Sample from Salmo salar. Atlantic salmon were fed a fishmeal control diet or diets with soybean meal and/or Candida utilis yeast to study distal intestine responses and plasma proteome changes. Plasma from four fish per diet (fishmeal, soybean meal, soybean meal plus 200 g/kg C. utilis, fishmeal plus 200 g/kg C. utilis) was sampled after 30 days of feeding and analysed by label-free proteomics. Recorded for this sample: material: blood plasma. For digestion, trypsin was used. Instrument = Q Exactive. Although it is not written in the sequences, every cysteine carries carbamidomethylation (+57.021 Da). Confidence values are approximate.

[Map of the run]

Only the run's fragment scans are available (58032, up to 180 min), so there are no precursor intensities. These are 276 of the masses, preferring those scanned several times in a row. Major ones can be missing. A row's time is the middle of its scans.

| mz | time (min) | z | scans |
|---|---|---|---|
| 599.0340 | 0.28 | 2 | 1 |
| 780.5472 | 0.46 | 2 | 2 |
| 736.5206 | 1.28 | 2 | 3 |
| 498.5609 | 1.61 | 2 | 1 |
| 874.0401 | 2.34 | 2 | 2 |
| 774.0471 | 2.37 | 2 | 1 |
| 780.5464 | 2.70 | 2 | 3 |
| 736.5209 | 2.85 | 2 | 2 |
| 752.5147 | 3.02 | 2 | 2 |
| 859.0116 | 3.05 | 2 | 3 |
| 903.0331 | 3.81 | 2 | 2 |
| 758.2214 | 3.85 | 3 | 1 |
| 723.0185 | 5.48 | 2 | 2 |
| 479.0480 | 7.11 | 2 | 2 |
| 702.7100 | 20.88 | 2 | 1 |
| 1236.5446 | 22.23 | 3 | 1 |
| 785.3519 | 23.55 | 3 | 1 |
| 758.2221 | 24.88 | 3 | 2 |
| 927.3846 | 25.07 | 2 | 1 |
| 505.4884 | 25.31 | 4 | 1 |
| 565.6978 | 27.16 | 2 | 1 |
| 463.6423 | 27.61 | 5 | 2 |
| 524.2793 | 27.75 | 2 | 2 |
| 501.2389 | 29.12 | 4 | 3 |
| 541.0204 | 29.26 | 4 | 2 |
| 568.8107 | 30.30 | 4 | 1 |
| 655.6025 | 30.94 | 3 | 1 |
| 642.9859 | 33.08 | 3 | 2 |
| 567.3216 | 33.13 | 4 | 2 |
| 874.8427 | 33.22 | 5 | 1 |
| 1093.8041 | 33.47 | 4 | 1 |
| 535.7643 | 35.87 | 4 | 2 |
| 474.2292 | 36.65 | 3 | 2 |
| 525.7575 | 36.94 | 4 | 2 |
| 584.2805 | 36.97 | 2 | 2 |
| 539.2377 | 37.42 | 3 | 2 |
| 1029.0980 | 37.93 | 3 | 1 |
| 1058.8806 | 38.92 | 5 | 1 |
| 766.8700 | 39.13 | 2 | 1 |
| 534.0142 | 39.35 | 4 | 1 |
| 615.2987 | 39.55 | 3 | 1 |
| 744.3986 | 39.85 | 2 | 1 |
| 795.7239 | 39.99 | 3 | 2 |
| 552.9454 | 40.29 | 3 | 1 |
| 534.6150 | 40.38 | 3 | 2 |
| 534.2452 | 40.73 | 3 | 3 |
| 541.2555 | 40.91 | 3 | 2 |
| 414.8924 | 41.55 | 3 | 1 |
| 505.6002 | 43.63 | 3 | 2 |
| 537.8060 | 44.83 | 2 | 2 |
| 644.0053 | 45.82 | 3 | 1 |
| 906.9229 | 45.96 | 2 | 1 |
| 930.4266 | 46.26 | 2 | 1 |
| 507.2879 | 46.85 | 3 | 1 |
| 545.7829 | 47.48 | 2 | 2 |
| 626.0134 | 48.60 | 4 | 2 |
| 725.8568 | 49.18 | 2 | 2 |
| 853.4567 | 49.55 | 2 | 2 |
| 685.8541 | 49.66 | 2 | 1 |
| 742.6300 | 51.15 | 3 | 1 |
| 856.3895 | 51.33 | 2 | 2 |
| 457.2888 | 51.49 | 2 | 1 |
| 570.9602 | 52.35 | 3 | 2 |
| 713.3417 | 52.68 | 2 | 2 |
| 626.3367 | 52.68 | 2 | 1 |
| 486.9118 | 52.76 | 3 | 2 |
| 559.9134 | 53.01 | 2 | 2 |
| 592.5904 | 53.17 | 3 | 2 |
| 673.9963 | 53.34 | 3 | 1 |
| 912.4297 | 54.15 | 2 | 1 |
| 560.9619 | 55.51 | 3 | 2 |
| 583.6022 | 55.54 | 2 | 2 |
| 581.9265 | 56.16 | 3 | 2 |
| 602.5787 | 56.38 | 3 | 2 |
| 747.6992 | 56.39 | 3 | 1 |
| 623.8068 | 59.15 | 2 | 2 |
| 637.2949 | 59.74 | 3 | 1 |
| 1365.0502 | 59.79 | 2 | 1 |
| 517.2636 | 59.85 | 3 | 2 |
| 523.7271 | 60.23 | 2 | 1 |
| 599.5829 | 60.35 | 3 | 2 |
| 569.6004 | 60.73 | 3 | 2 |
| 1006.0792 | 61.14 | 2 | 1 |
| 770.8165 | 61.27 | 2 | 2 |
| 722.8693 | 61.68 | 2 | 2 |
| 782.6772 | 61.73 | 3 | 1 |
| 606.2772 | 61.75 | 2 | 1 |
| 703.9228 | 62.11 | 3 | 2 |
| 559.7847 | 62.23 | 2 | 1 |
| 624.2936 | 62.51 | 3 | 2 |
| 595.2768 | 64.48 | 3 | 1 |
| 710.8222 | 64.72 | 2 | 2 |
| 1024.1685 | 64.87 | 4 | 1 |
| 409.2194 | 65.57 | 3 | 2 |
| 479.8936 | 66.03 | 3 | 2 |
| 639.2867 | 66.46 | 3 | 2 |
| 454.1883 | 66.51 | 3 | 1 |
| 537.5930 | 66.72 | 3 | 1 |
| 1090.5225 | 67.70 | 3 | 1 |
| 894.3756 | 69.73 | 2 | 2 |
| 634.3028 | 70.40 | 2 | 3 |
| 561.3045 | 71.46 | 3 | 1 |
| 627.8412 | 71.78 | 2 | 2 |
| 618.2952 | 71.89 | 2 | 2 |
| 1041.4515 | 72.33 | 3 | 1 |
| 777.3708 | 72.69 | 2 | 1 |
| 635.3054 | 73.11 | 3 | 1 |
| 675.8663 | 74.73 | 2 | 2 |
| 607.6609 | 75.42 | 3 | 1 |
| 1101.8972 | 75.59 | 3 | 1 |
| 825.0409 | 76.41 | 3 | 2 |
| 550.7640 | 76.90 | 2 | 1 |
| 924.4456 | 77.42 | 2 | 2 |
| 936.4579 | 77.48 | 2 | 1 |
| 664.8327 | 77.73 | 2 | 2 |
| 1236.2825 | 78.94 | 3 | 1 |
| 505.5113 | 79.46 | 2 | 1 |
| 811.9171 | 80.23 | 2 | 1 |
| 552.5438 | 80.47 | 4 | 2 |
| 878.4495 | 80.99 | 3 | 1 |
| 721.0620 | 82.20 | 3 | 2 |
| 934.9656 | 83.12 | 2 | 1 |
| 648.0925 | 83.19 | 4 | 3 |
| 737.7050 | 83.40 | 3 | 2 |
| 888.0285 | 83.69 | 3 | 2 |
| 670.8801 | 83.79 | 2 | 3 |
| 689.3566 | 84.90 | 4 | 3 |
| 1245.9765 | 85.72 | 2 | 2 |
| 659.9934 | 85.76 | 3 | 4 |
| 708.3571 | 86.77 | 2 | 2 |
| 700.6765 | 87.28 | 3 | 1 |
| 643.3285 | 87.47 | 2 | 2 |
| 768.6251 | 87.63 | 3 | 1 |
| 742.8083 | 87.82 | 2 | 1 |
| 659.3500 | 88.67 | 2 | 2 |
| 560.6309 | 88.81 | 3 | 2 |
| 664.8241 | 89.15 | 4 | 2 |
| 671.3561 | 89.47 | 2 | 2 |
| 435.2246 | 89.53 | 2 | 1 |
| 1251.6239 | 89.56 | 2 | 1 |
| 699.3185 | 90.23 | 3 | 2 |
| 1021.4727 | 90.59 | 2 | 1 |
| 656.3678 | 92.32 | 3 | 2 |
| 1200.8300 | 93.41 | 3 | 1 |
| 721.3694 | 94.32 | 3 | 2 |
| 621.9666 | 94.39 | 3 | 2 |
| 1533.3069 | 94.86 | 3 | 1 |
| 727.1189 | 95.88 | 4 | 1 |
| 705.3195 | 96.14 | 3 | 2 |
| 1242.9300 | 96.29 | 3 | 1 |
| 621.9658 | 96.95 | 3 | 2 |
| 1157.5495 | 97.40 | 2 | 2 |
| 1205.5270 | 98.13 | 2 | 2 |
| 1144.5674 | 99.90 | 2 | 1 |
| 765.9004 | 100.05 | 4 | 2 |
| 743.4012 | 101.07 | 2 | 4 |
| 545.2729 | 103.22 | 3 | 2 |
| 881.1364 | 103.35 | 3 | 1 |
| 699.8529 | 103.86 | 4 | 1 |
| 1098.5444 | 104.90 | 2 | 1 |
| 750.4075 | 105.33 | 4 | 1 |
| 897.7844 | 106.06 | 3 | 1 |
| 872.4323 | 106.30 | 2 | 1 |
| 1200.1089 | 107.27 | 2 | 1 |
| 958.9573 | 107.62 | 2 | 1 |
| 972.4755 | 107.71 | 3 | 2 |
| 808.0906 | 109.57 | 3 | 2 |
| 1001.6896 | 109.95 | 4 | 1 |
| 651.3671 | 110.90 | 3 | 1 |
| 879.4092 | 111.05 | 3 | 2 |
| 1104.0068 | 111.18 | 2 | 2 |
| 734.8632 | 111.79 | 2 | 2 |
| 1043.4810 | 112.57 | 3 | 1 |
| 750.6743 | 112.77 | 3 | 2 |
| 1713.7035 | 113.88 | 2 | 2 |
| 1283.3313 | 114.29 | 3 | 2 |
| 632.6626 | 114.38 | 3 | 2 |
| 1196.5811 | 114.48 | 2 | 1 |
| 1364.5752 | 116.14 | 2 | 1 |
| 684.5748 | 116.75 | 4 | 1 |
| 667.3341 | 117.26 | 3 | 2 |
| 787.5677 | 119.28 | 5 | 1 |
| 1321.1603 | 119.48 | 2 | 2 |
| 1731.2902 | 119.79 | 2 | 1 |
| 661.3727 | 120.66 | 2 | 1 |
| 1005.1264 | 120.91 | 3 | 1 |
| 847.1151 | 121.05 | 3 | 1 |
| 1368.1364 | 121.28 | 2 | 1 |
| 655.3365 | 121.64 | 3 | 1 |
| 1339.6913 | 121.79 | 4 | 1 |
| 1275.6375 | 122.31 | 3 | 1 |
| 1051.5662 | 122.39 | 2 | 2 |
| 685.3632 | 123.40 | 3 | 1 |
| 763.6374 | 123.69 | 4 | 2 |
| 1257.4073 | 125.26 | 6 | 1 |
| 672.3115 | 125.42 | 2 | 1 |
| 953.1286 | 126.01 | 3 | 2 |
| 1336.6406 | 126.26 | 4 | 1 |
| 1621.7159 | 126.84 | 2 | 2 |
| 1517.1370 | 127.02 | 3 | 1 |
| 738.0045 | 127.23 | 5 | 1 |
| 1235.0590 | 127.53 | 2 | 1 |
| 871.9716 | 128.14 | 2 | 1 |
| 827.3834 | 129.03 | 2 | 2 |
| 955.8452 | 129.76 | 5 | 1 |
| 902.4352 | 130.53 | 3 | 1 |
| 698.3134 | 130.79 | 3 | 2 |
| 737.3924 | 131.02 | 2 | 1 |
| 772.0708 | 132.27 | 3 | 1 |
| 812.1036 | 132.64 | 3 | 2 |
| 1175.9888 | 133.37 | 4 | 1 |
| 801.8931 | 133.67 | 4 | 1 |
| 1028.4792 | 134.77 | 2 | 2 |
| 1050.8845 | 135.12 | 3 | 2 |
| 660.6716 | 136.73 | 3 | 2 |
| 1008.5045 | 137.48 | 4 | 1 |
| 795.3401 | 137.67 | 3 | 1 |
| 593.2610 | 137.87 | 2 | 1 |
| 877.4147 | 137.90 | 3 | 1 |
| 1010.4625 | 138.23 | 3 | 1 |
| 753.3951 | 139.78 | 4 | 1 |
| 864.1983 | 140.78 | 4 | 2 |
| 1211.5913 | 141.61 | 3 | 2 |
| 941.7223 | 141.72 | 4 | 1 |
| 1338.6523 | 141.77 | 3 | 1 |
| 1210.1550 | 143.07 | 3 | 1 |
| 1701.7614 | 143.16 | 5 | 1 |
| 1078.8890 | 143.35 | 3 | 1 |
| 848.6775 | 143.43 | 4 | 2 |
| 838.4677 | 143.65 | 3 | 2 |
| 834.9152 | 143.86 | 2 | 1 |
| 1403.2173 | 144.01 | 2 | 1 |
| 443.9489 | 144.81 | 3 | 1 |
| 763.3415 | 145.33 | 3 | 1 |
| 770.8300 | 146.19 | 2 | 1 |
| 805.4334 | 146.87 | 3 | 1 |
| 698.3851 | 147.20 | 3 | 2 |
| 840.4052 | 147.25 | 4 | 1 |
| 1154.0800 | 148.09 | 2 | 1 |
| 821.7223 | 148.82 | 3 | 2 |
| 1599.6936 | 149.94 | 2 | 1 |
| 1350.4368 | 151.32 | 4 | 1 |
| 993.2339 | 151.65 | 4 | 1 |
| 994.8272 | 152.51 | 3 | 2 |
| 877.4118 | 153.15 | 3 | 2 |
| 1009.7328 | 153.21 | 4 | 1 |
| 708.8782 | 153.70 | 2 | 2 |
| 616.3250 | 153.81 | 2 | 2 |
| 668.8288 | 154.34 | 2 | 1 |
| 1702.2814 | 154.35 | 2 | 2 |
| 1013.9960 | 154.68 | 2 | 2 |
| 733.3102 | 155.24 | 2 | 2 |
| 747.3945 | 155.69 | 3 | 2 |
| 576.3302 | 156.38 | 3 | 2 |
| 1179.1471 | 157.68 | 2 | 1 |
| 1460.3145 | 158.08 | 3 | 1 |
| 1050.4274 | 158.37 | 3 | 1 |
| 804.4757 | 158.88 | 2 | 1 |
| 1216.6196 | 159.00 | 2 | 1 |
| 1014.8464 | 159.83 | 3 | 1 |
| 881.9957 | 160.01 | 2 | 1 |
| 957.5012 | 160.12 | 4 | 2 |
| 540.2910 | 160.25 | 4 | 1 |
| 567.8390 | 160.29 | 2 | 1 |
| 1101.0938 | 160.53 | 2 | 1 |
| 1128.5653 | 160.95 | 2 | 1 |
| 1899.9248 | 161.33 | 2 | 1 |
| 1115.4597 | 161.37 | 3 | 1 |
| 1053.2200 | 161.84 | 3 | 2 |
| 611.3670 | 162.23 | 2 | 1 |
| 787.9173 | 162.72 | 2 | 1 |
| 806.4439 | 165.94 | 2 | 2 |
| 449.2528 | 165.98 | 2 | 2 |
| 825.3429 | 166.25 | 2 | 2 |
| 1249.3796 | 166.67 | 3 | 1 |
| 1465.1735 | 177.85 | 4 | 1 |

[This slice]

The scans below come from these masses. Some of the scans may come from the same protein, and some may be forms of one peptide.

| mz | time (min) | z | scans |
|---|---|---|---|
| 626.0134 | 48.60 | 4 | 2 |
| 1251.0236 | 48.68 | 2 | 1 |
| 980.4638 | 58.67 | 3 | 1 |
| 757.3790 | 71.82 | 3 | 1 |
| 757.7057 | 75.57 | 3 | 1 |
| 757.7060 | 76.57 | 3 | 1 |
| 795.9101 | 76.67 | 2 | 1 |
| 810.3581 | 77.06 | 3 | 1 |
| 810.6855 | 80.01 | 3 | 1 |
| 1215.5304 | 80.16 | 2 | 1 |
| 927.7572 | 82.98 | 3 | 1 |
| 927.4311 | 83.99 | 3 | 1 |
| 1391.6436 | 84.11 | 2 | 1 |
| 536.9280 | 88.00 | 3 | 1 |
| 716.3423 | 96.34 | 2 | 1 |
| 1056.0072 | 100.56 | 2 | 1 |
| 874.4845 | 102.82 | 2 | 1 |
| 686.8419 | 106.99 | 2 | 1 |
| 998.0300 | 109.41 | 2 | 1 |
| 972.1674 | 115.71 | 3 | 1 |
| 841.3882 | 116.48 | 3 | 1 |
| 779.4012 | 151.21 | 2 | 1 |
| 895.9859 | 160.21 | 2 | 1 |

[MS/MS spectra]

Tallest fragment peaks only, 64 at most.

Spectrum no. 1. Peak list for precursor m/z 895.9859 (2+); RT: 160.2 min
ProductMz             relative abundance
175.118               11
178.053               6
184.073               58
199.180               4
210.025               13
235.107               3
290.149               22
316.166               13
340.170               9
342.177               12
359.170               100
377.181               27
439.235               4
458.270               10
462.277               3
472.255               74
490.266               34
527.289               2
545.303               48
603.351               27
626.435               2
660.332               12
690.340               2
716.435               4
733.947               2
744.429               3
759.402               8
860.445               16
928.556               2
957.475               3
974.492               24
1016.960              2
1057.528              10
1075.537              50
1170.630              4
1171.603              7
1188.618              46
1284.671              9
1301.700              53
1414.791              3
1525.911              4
Match: [Carbamyl]-VFSIIITNTVDSVPSR, 85%
Source protein: Uncharacterized protein isoform X1 (LOC106581121, A0A1S3NSH8)
Annotation:
b3-H2O	359.17
b4-H2O	472.26
y12	1301.70
y10	1075.54
y5	545.30
y11	1188.62
b4	490.27
b5	603.35
b3	377.18
y9	974.49
b2	290.15
y8	860.45
y3-NH3	342.18
y6	660.33
y1	175.12
y4	458.27
y10-H2O	1057.53
y12-NH3	1284.67
y7	759.40
y11-NH3	1171.60
b6	716.44
y13	1414.79
internal-FS	235.11
y9-NH3	957.48
y5-H2O	527.29

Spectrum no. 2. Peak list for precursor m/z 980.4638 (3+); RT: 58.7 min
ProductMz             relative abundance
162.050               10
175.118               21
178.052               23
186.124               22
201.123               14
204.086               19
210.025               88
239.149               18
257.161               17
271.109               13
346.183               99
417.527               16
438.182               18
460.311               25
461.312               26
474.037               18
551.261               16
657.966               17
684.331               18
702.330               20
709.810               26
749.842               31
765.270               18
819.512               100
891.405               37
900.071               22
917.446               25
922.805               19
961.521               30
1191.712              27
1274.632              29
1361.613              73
Match: GKATQSDLIENPWHGYSHASNAIDGNR with an M+1 precursor, 65% / GKATQSDLIEN[Deamidated]PWHGYSHASNAIDGNR, 20%
The extra dalton could be deamidation or an isotope peak.
Source protein: a variant or close relative of Uncharacterized protein isoform X1 (LOC106581121, A0A1S3NSH8)
Annotation for the leading candidate:
y3	346.18
y13	1361.61
y16 2+	891.41
y14 2+	749.84
y9	917.45
b2	186.12
y1	175.12
b3-H2O	239.15
b3	257.16

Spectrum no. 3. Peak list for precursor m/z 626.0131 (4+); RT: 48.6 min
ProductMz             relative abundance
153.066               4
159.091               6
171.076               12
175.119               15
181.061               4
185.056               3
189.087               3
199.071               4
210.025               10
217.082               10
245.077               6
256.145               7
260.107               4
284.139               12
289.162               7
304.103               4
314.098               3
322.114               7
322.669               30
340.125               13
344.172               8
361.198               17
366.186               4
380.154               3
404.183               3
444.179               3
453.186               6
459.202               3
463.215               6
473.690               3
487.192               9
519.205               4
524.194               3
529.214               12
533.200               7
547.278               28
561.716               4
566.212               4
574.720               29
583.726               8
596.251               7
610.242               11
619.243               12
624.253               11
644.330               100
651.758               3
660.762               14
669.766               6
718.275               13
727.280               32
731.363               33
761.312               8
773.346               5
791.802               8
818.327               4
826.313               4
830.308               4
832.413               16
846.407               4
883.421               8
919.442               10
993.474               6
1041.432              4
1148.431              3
Match: DSHFHHGSCTATDESTSPWWR, 99%
Source protein: Uncharacterized protein isoform X1 (LOC106581121, A0A1S3NSH8)
Annotation:
y4	644.33
y5	731.36
b13 2+	727.28
y4 2+	322.67
b10-H2O 2+	574.72
y3	547.28
y2	361.20
y6	832.41
y1	175.12
b12-H2O 2+	660.76
b13-H2O 2+	718.28
b3	340.13
internal-ST-H2O	171.08
internal-PW	284.14
b11 2+	619.24
b11-H2O 2+	610.24
b5	624.25
y7	919.44
internal-TD	217.08
b4	487.19
b14 2+	791.80
y2-NH3	344.17
b10 2+	583.73
b6	761.31
internal-PW-CO	256.15
b3-H2O	322.11
b9 2+	533.20
imm W	159.09
b12 2+	669.77
internal-DE	245.08
b8 2+	453.19
internal-TD-H2O	199.07
b15-H2O 2+	826.31
b7	818.33
y5 2+	366.19
internal-ST	189.09
b9-H2O 2+	524.19
b10-H2O	1148.43
b2-H2O	185.06
b8-H2O 2+	444.18

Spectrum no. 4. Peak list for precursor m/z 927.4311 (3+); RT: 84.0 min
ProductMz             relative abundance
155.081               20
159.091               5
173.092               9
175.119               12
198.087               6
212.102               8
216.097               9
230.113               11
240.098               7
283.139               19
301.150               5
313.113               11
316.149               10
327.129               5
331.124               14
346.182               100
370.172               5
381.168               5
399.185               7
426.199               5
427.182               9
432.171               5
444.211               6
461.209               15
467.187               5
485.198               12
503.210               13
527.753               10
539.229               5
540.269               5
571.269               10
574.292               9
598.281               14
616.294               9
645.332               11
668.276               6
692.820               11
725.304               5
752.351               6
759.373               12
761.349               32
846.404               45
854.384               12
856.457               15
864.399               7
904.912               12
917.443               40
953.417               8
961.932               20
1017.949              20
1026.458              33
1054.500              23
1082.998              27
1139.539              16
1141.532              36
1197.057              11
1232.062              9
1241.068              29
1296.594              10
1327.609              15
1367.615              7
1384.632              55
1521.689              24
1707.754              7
Match: ATQSDLIENTWHGWSHASNAIDGNR, 99%
Source protein: Uncharacterized protein isoform X1 (LOC106581121, A0A1S3NSH8)
Annotation:
y3	346.18
y13	1384.63
y8	846.40
y9	917.44
y11	1141.53
y18 2+	1026.46
y14 2+	761.35
y19 2+	1083.00
y14	1521.69
y10	1054.50
y17 2+	961.93
y18-NH3 2+	1017.95
b2-H2O	155.08
b3-H2O	283.14
y20 2+	1139.54
y4	461.21
y12	1327.61
internal-QSD	331.12
b6-H2O	598.28
b5	503.21
y1	175.12
y15 2+	854.38
b5-H2O	485.20
y7	759.37
y16 2+	904.91
y13 2+	692.82
y21 2+	1197.06
internal-TQ	230.11
internal-QSD-H2O	313.11
y6	645.33
y10 2+	527.75
internal-SDL	316.15
y11 2+	571.27
y5	574.29
internal-QS	216.10
b2	173.09
y22-NH3 2+	1232.06
b6	616.29
internal-TQ-H2O	212.10
y17-NH3 2+	953.42
y13-NH3	1367.62
internal-QSDL	444.21
internal-QS-H2O	198.09
y14-H2O 2+	752.35
b3	301.15
internal-WHG	381.17
imm W	159.09
b4-H2O	370.17
internal-TQSD	432.17

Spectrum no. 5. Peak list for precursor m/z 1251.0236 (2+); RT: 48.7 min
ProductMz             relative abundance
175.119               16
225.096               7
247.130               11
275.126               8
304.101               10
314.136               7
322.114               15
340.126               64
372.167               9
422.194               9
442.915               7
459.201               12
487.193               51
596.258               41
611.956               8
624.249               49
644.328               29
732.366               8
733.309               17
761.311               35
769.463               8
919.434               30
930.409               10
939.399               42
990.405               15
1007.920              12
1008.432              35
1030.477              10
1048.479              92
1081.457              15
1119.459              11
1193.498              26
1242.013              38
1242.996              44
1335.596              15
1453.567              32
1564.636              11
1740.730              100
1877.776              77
Same neutral mass as scan 3, at another charge and at about the same time. Recurring here: that scan's b3, b4, b5, b6, y1, y4 and y7.
Match: DSHFHHGSCTATDESTSPWWR, 99%
Source protein: Uncharacterized protein isoform X1 (LOC106581121, A0A1S3NSH8)
Annotation:
y15	1740.73
y8	1048.48
y16	1877.78
b3	340.13
b4	487.19
b5	624.25
y16 2+	939.40
a5	596.26
prec-H2O 2+	1242.01
b6	761.31
b13	1453.57
y7	919.43
y4	644.33
y20 2+	1193.50
a6	733.31
y1	175.12
b3-H2O	322.11
y18 2+	1081.46
y11	1335.60
y17 2+	1007.92
a4	459.20
internal-HH-CO	247.13
y8-H2O	1030.48
y16-H2O 2+	930.41
internal-SHF	372.17
internal-HFH	422.19
internal-HH	275.13
internal-SH	225.10

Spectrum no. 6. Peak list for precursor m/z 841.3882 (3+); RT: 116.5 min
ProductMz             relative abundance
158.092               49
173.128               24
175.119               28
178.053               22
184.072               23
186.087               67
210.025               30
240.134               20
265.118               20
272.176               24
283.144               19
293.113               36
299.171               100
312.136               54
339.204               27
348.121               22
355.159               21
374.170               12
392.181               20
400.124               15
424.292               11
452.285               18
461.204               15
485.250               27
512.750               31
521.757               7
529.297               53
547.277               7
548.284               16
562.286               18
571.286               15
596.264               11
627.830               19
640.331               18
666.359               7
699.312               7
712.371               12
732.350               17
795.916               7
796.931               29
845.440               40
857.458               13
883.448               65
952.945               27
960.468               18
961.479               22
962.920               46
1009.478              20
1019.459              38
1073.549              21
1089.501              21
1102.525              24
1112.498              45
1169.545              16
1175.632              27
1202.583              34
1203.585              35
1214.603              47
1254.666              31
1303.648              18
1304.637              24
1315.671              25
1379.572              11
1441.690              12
Match: none found

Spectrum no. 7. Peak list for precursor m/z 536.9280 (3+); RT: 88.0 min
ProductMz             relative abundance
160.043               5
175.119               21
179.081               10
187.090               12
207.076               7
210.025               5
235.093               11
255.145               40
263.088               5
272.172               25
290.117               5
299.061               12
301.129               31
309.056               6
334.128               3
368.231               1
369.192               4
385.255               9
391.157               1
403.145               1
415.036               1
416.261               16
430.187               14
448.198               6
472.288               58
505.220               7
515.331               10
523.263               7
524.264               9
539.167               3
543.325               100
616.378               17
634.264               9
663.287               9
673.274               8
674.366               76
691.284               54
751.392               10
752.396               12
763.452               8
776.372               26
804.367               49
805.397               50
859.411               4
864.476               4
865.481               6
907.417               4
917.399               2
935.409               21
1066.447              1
Match: HYFGEGIMMASIPR, 75%
Annotation:
y5	543.33
y6	674.37
y4	472.29
b6	691.28
b7	804.37
y2-NH3	255.15
b2	301.13
a7	776.37
y2	272.17
b8	935.41
y1	175.12
b3-H2O	430.19
internal-MM-CO	235.09
a6	663.29
y3	385.26
b5	634.26
b6-H2O	673.27
b4	505.22
b3	448.20
internal-MM	263.09
internal-MAS	290.12
a8	907.42
internal-MMA	334.13
b8-H2O	917.40
y3-NH3	368.23
b9	1066.45

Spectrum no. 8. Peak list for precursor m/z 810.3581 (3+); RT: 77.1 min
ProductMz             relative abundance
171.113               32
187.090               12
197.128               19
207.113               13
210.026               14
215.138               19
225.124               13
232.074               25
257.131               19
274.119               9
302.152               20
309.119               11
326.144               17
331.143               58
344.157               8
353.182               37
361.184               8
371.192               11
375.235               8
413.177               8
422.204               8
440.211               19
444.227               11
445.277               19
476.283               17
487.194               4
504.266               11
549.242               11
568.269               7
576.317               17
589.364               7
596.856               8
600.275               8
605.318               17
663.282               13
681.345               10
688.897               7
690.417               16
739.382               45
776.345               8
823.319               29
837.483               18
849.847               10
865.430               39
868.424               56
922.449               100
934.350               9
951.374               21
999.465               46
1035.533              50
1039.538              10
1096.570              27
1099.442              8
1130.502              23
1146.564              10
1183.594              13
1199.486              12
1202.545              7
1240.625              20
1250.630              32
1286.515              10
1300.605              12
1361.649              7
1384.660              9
Match: CAVISSIPGGNSSTFQCNGMEGR, 99%
Source protein: Uncharacterized protein isoform X1 (LOC106581121, A0A1S3NSH8)
Annotation:
b3	331.14
y7	823.32
b2	232.07
y8	951.37
y6	663.28
y10	1199.49
y5	549.24
b4	444.23
y11	1286.52
y16 2+	849.85
y8-NH3	934.35
y3-NH3	344.16
y3	361.18
b6-H2O	600.28

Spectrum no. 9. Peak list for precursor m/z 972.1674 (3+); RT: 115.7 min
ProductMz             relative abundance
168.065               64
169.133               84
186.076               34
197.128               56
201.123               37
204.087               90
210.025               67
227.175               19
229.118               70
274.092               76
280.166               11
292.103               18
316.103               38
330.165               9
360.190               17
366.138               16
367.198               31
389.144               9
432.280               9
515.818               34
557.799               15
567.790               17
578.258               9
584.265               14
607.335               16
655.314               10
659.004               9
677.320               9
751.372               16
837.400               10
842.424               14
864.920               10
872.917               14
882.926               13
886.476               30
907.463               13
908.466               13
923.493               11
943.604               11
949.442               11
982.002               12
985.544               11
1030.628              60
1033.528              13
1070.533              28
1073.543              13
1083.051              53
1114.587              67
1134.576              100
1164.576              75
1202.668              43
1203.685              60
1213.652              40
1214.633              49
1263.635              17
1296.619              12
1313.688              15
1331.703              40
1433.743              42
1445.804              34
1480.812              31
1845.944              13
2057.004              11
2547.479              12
Match: RLLTLCEVEVYGYLAPTGDNVALYGK, 90%
Source protein: Uncharacterized protein isoform X1 (LOC106581121, A0A1S3NSH8)
Annotation:
y11	1134.58
b9	1114.59
b12	1433.74
b10	1213.65
y3	367.20
b7	886.48
y20-H2O 2+	1070.53
y11 2+	567.79
b10 2+	607.34
b9 2+	557.80
y16-H2O 2+	842.42
internal-PTGDNV	584.27
b8	985.54

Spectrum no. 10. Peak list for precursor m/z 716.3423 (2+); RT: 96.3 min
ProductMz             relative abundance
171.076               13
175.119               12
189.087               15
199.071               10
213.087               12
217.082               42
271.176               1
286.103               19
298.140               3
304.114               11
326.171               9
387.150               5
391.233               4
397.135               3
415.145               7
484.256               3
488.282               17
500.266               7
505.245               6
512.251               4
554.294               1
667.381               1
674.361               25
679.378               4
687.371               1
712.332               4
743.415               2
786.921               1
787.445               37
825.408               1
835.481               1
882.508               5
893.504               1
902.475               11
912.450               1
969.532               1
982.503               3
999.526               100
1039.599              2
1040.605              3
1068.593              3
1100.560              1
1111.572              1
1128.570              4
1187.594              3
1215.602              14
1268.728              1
Match: TDSEPDLWAELR, 99%
Source protein: Complement C1q-like protein 2 isoform X1 (LOC106599027, A0A1S3QZW3)
Annotation:
y8	999.53
b2	217.08
y6	787.45
y5	674.36
b3-H2O	286.10
y4	488.28
a2	189.09
y10	1215.60
y1	175.12
internal-PD	213.09
y7	902.48
b3	304.11
b2-H2O	199.07
internal-PDL	326.17
y8 2+	500.27
b4-H2O	415.15
y9	1128.57
internal-PDLWAE	712.33
internal-PDLW	512.25
y8-NH3	982.50
y2-NH3	271.18

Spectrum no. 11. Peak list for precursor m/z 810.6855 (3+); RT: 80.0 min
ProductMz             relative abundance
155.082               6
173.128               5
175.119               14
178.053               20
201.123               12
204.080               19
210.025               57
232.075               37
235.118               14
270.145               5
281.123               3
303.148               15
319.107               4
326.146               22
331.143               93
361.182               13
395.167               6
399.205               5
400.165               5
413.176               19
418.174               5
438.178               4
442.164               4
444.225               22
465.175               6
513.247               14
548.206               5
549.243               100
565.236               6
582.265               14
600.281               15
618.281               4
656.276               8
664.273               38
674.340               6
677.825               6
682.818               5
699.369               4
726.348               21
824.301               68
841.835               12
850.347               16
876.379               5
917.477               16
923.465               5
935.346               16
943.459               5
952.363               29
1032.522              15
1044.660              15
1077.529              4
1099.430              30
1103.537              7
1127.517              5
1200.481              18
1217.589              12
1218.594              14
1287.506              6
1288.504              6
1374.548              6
Relative to scan 8, this peptide measures about 0.98 Da heavier. Shared peaks include that scan's b2, b3, b4, y3 and y5. Shifted by that mass: that scan's y6 to 664.27, y7 to 824.30, y8 to 952.36, y10 to 1200.48, y11 to 1287.51.
Match: CAVISSIPGGNSSTFQCN[Deamidated]GMEGR, 99%
Source protein: Uncharacterized protein isoform X1 (LOC106581121, A0A1S3NSH8)
Annotation:
y5	549.24
b3	331.14
y7	824.30
y6	664.27
b2	232.08
y9	1099.43
y8	952.36
b4	444.23
internal-PGGN	326.15
a2	204.08
internal-PGGNS	413.18
y10	1200.48
y8-NH3	935.35
y16 2+	850.35
b6-H2O	600.28
a3	303.15
y1	175.12
b5-H2O	513.25
y3	361.18
y16-NH3 2+	841.84
internal-IS	201.12
y11 isotope	1288.50
y11	1287.51
y12	1374.55
internal-PG	155.08
internal-IS-CO	173.13
b6	618.28

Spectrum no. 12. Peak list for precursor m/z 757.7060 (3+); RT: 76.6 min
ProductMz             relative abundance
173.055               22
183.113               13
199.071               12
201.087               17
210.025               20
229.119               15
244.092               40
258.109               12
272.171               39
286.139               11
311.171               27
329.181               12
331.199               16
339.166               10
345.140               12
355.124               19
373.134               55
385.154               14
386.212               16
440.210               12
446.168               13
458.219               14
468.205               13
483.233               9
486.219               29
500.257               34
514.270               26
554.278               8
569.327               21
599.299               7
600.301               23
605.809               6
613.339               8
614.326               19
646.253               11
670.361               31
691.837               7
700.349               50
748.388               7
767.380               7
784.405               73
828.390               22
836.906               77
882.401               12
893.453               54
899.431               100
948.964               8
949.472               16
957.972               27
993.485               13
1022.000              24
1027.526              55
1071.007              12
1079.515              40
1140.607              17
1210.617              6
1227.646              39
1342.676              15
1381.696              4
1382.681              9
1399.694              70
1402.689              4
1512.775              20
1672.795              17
Match: LN[Deamidated]GAEICIGDSLKDNGINNPR, 99%
Source protein: Uncharacterized protein isoform X1 (LOC106581121, A0A1S3NSH8)
Annotation:
y8	899.43
y15 2+	836.91
y7	784.41
y13	1399.69
y9	1027.53
internal-N[Deamidated]GAE	373.13
y16 2+	893.45
y13 2+	700.35
internal-N[Deamidated]GA	244.09
y20 2+	1079.52
y11	1227.65
y2	272.17
y4	500.26
y6	670.36
b5	486.22
y17 2+	957.97
y9 2+	514.27
y19 2+	1022.00
internal-N[Deamidated]G	173.06
y15-NH3 2+	828.39
y14	1512.78
y11 2+	614.33
internal-AE	201.09
y10	1140.61
y15	1672.80
y3	386.21
y17-H2O 2+ isotope	949.47
y12	1342.68
b2	229.12
b5-H2O	468.21
internal-CIGD	446.17
y18 2+	993.49
internal-GAE	258.11
y8-NH3	882.40
y20-NH3 2+	1071.01
b3	286.14
b4-H2O	339.17
y13-NH3	1382.68
y4-NH3	483.23
y5	613.34
y17-H2O 2+	948.96
b6	599.30
y13-NH3 2+	691.84
y7-NH3	767.38
y14-NH3 2+	748.39
y11-NH3 2+	605.81
y11-NH3	1210.62
y13-H2O	1381.70

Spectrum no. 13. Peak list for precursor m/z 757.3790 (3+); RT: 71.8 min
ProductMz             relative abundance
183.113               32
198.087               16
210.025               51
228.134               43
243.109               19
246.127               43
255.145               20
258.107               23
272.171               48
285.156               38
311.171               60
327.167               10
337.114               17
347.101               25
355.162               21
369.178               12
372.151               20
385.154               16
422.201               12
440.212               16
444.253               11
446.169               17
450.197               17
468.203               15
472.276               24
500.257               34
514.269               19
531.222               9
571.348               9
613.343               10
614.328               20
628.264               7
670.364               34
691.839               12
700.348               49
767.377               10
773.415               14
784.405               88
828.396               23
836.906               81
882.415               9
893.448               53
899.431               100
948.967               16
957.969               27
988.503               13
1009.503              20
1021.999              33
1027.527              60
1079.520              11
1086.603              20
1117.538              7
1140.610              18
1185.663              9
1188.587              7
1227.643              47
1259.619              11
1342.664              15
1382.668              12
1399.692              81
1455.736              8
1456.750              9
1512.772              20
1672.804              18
Against scan 12, the neutral mass is about 0.98 Da lighter. The peaks in common include that scan's y13, y13 2+, y14, y15, y15 2+, y16 2+, y17 2+ and y19 2+. Moved by the same mass: scan 12's b2 to 228.13, b3 to 285.16.
Match: LNGAEICIGDSLKDNGINNPR, 99%
Source protein: Uncharacterized protein isoform X1 (LOC106581121, A0A1S3NSH8)
Annotation:
y8	899.43
y7	784.41
y13	1399.69
y15 2+	836.91
y9	1027.53
y16 2+	893.45
y13 2+	700.35
y2	272.17
y11	1227.64
b2	228.13
b3	285.16
y6	670.36
y4	500.26
y19 2+	1022.00
y17 2+	957.97
internal-GAE	258.11
y15-NH3 2+	828.40
y14	1512.77
y2-NH3	255.15
internal-NGAE	372.15
y11 2+	614.33
y9 2+	514.27
internal-NGA	243.11
y15	1672.80
y10	1140.61
internal-CIGD	446.17
y17-H2O 2+	948.97
y12	1342.66
y13-NH3 2+	691.84
y13-NH3	1382.67
y7-NH3	767.38
y5	613.34

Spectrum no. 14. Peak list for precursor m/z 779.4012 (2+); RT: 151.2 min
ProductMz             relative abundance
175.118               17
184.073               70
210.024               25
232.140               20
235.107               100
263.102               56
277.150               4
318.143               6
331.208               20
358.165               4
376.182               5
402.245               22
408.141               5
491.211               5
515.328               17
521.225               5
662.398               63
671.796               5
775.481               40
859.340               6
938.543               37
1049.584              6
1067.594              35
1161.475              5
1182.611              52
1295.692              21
Match: DFLEDYIFLAVGR, 60% / DFLDEYIFLAVGR, 35%
The order of two neighbouring residues is in doubt.
Source protein: RNA helicase (ddx3xa, A0A1S3NX65), if the peptide is right
Annotation for the leading candidate:
a2	235.11
y6	662.40
b2	263.10
y10	1182.61
y7	775.48
y8	938.54
y4	402.25
y11	1295.69
y2	232.14
y3	331.21
y1	175.12
y5	515.33
internal-EDY	408.14
internal-LEDY	521.23
b3	376.18

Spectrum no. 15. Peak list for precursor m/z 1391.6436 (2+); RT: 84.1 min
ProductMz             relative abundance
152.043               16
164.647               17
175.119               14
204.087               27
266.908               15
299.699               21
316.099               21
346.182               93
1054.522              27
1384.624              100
Match: ATQSDLIENTWHGWSHASNAIDGNR with an M+2 precursor, 55%
Source protein: Uncharacterized protein isoform X1 (LOC106581121, A0A1S3NSH8), if the peptide is right
Annotation:
y13	1384.62
y3	346.18
y10	1054.52
y1	175.12

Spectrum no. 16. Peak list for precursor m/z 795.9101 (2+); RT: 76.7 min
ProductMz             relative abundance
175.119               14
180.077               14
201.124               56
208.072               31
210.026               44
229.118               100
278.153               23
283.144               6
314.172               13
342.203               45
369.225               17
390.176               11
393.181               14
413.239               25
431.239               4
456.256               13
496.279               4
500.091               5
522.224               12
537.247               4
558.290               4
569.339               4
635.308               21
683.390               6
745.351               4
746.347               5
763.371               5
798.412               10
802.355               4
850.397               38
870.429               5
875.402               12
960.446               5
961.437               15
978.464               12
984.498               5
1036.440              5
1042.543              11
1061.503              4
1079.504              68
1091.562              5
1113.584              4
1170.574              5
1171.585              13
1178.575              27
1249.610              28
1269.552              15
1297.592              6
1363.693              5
Match: VELAVTQSQLEDMK, 90%
Source protein: Complement C1q-like protein 2 isoform X1 (LOC106599027, A0A1S3QZW3)
Annotation:
b2	229.12
y9	1079.50
a2	201.12
b3	342.20
y7	850.40
y11	1249.61
y10	1178.58
b4	413.24
y2	278.15
y5	635.31
y8-NH3	961.44
y3	393.18
internal-ELA	314.17
y4	522.22
y8	978.46
y6-NH3	746.35
y6	763.37
y8-H2O	960.45
y9-H2O	1061.50
y6-H2O	745.35

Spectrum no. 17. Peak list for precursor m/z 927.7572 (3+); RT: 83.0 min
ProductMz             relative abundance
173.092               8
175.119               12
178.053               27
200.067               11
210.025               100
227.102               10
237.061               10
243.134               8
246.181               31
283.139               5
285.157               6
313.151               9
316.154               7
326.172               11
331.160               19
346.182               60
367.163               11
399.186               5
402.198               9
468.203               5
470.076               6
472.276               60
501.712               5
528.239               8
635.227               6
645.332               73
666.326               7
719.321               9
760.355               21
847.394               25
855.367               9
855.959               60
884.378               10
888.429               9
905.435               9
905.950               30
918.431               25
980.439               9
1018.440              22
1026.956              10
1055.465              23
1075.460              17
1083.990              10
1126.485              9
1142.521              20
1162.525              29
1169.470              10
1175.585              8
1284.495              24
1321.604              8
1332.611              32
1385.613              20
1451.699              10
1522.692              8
Compared with scan 4, the neutral mass is about 0.98 Da heavier. Recurring here: scan 4's b2, y1, y3 and y6. Shifted by that mass, divided by the ion's charge: scan 4's y7 to 760.36, y8 to 847.39, y9 to 918.43, y10 2+ to 528.24, y11 to 1142.52.
Match: ATQSDLIENTWHGWSHASN[Deamidated]AIDGNR, 99%
Source protein: Uncharacterized protein isoform X1 (LOC106581121, A0A1S3NSH8)
Annotation:
y6	645.33
y3	346.18
y9	918.43
y8	847.39
y18-NH3 2+	1018.44
y7	760.36
y11	1142.52
y13	1385.61
y1	175.12
y18 2+	1026.96
b15-NH3 2+	855.37
y14	1522.69
y10 2+	528.24
b2	173.09
b3-H2O	283.14

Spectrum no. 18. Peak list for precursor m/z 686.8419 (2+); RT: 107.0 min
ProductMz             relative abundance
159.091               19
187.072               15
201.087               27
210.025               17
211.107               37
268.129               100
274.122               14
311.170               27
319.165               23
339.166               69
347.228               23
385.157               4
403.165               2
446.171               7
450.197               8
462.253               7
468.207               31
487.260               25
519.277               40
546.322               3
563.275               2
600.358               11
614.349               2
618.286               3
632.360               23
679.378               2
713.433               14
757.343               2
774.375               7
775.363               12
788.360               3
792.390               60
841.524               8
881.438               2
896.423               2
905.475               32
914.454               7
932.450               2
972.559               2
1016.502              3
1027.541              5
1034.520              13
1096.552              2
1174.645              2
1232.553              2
Match: LN[Ammonia-loss]GAEICIGDSLK, 75%
Source protein: Uncharacterized protein isoform X1 (LOC106581121, A0A1S3NSH8), if the peptide is right
Annotation:
b3	268.13
b4	339.17
y7	792.39
y5	519.28
b2	211.11
y8	905.48
b5	468.21
internal-AE	201.09
a4	311.17
y6	632.36
y3	347.23
internal-IC	274.12
y9	1034.52
y7-NH3	775.36
b5-H2O	450.20
y4	462.25
internal-CIGD	446.17
y7-H2O	774.38
y9-H2O	1016.50
internal-EIC	403.17
y6-H2O	614.35
b6-H2O	563.28

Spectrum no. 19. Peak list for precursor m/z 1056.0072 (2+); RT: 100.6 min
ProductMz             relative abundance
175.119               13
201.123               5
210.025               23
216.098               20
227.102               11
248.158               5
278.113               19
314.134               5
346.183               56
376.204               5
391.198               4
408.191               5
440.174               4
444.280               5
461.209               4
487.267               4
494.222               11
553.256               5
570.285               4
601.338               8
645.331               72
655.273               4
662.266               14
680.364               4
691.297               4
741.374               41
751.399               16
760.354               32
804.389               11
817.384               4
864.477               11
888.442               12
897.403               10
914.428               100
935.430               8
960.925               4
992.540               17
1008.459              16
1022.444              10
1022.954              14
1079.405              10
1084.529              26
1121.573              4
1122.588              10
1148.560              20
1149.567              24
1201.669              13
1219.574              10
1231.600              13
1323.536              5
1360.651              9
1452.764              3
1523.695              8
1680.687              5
Match: ATQSSLYEFGIPGN[Deamidated]AIDGNR, 99%
Source protein: Uncharacterized protein isoform X1 (LOC106581121, A0A1S3NSH8)
Annotation:
y9	914.43
y6	645.33
y3	346.18
y7	760.35
y11	1084.53
internal-QS	216.10
y12	1231.60
y1	175.12
y9-NH3	897.40
y13	1360.65
y14	1523.70
internal-SL	201.12
y4	461.21
y8	817.38
b6-H2O	570.29

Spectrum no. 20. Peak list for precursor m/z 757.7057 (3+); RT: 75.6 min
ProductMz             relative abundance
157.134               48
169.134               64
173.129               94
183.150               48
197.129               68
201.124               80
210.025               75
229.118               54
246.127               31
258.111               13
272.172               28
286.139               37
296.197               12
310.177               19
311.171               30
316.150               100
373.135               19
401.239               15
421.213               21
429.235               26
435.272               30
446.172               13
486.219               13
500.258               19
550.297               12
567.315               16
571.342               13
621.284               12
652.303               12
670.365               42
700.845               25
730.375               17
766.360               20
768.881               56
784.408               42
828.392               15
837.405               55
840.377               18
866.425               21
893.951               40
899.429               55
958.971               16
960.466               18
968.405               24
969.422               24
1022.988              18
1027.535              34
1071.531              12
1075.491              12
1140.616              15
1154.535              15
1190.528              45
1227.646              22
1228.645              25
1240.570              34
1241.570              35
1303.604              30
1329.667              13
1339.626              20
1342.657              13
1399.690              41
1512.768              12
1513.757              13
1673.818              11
Same precursor as scan 12. Shared peaks include scan 12's y7, y8, y9, y10, y11, y12, y13 and y14.
Match: LN[Deamidated]GAEICIGDSLKDNGINNPR, 95%
Source protein: Uncharacterized protein isoform X1 (LOC106581121, A0A1S3NSH8)
Annotation:
internal-DSL	316.15
a2	201.12
y8	899.43
b2	229.12
y6	670.37
y7	784.41
y13	1399.69
b3	286.14
y9	1027.54
y2	272.17
y11 isotope	1228.65
y11	1227.65
internal-N[Deamidated]GAE	373.14
y4	500.26
y15-NH3 2+	828.39
y10	1140.62
internal-GAE	258.11
y12	1342.66
b5	486.22
internal-CIGD	446.17
y14	1512.77

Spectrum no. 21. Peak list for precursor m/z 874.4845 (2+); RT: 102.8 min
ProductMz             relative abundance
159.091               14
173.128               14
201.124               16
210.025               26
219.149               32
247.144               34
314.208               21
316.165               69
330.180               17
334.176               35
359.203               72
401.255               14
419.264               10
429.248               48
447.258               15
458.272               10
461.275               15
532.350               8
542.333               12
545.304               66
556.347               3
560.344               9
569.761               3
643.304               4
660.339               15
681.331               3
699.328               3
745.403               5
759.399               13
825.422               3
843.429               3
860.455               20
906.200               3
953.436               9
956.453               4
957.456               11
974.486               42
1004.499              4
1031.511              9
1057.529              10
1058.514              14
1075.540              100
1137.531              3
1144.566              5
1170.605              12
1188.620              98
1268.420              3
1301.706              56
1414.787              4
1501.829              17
Compared with scan 1, the neutral mass is about 43.00 Da lighter. Recurring here: that scan's y4, y5, y7, y9, y10, y11, y12 and y13. Moved by the same mass: that scan's b2 to 247.14, b3 to 334.18, b4 to 447.26, b5 to 560.34.
Match: VFSIIITNTVDSVPSR, 99%
Source protein: Uncharacterized protein isoform X1 (LOC106581121, A0A1S3NSH8)
Annotation:
y10	1075.54
y11	1188.62
y3	359.20
b3-H2O	316.17
y5	545.30
y12	1301.71
b4-H2O	429.25
y9	974.49
b3	334.18
b2	247.14
a2	219.15
internal-SII	314.21
y14	1501.83
internal-SI	201.12
b4	447.26
internal-FSII	461.28
internal-SI-CO	173.13
y10-NH3	1058.51
y7	759.40
b5-H2O	542.33
y11-H2O	1170.61
y9-NH3	957.46
a4	419.26
y4	458.27
y10-H2O	1057.53
b5	560.34
a5	532.35
y13	1414.79
y6-NH3	643.30

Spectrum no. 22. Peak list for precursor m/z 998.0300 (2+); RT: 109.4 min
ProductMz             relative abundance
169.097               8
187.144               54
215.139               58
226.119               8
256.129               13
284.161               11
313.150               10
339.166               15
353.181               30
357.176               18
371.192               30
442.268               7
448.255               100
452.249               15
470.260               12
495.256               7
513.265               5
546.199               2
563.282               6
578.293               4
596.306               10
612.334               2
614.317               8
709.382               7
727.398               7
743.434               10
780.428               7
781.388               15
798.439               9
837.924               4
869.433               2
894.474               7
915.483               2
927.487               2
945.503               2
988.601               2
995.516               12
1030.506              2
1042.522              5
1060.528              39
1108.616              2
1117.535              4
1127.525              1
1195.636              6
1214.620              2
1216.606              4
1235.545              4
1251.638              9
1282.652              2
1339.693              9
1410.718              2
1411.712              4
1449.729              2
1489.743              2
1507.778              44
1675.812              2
Match: TISSVPAGSSLTLAFDPGFK, 99%
Source protein: Uncharacterized protein isoform X1 (LOC106581121, A0A1S3NSH8)
Annotation:
y4	448.26
b2	215.14
a2	187.14
y15	1507.78
b4-H2O	371.19
y7	781.39
b5-H2O	470.26
y9	995.52
b3-H2O	284.16
internal-PAGS	313.15
y13	1339.69
internal-PAG	226.12
internal-PA	169.10
y8	894.47
y5	563.28
y11	1195.64
internal-PAGSSL	513.27
y14	1410.72
b10-H2O	869.43

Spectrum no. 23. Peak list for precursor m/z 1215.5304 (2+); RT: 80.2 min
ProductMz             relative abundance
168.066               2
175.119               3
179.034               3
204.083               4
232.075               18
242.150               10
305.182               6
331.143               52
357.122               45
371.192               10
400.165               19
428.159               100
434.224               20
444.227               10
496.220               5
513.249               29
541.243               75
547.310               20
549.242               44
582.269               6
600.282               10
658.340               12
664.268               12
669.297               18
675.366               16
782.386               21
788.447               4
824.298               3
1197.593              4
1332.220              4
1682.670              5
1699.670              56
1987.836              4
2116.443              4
Same neutral mass as scan 11, at another charge and at about the same time. Recurring here: scan 11's b2, b3, b4, y1, y5, y6 and y7.
Match: CAVISSIPGGNSSTFQCN[Deamidated]GMEGR, 90%
Source protein: Uncharacterized protein isoform X1 (LOC106581121, A0A1S3NSH8)
Annotation:
y16	1699.67
b3	331.14
y5	549.24
b5-H2O	513.25
b2	232.08
y6	664.27
b4	444.23
b6-H2O	600.28
y16-NH3	1682.67
a2	204.08
y7	824.30
y1	175.12

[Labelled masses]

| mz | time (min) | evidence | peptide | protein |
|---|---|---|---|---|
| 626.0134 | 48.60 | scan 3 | DSHFHHGSCTATDESTSPWWR | Uncharacterized protein isoform X1 (A0A1S3NSH8) |
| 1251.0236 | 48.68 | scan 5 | DSHFHHGSCTATDESTSPWWR | Uncharacterized protein isoform X1 (A0A1S3NSH8) |
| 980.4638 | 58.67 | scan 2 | GKATQSDLIENPWHGYSHASNAIDGNR with an M+1 precursor (uncertain) | a variant or close relative of Uncharacterized protein isoform X1 (A0A1S3NSH8) |
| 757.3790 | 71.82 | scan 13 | LNGAEICIGDSLKDNGINNPR | Uncharacterized protein isoform X1 (A0A1S3NSH8) |
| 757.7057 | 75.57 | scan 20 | LN[Deamidated]GAEICIGDSLKDNGINNPR | Uncharacterized protein isoform X1 (A0A1S3NSH8) |
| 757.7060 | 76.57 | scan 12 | LN[Deamidated]GAEICIGDSLKDNGINNPR | Uncharacterized protein isoform X1 (A0A1S3NSH8) |
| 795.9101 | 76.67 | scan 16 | VELAVTQSQLEDMK | Complement C1q-like protein 2 isoform X1 (A0A1S3QZW3) |
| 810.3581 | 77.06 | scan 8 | CAVISSIPGGNSSTFQCNGMEGR | Uncharacterized protein isoform X1 (A0A1S3NSH8) |
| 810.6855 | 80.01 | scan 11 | CAVISSIPGGNSSTFQCN[Deamidated]GMEGR | Uncharacterized protein isoform X1 (A0A1S3NSH8) |
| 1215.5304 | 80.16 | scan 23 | CAVISSIPGGNSSTFQCN[Deamidated]GMEGR | Uncharacterized protein isoform X1 (A0A1S3NSH8) |
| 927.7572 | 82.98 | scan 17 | ATQSDLIENTWHGWSHASN[Deamidated]AIDGNR | Uncharacterized protein isoform X1 (A0A1S3NSH8) |
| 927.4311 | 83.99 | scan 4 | ATQSDLIENTWHGWSHASNAIDGNR | Uncharacterized protein isoform X1 (A0A1S3NSH8) |
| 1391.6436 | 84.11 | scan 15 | ATQSDLIENTWHGWSHASNAIDGNR with an M+2 precursor (uncertain) | Uncharacterized protein isoform X1 (A0A1S3NSH8), if the peptide is right |
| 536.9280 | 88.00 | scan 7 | HYFGEGIMMASIPR (uncertain) | - |
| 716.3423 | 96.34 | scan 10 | TDSEPDLWAELR | Complement C1q-like protein 2 isoform X1 (A0A1S3QZW3) |
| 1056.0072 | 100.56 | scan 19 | ATQSSLYEFGIPGN[Deamidated]AIDGNR | Uncharacterized protein isoform X1 (A0A1S3NSH8) |
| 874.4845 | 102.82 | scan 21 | VFSIIITNTVDSVPSR | Uncharacterized protein isoform X1 (A0A1S3NSH8) |
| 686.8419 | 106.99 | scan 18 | LN[Ammonia-loss]GAEICIGDSLK (uncertain) | Uncharacterized protein isoform X1 (A0A1S3NSH8), if the peptide is right |
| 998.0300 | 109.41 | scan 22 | TISSVPAGSSLTLAFDPGFK | Uncharacterized protein isoform X1 (A0A1S3NSH8) |
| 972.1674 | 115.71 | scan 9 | RLLTLCEVEVYGYLAPTGDNVALYGK | Uncharacterized protein isoform X1 (A0A1S3NSH8) |
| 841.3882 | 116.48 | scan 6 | unknown | - |
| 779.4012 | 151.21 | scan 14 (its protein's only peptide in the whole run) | DFLEDYIFLAVGR (uncertain) | ddx3xa, if the peptide is right (rests on one peptide) |
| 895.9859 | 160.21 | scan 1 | [Carbamyl]-VFSIIITNTVDSVPSR | Uncharacterized protein isoform X1 (A0A1S3NSH8) |

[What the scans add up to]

- Scans 1, 2, 3, 4, 5, 8, 9, 11, 12, 13, 17, 19, 20, 21, 22 and 23: 9 peptides of Uncharacterized protein isoform X1 (LOC106581121, A0A1S3NSH8) or of its close relatives. Scans 15 and 18 may belong here too.
- Scans 10 and 16: 2 peptides of Complement C1q-like protein 2 isoform X1 (LOC106599027, A0A1S3QZW3). These scans cover residues 56-67 and 78-91 of its 255 residues.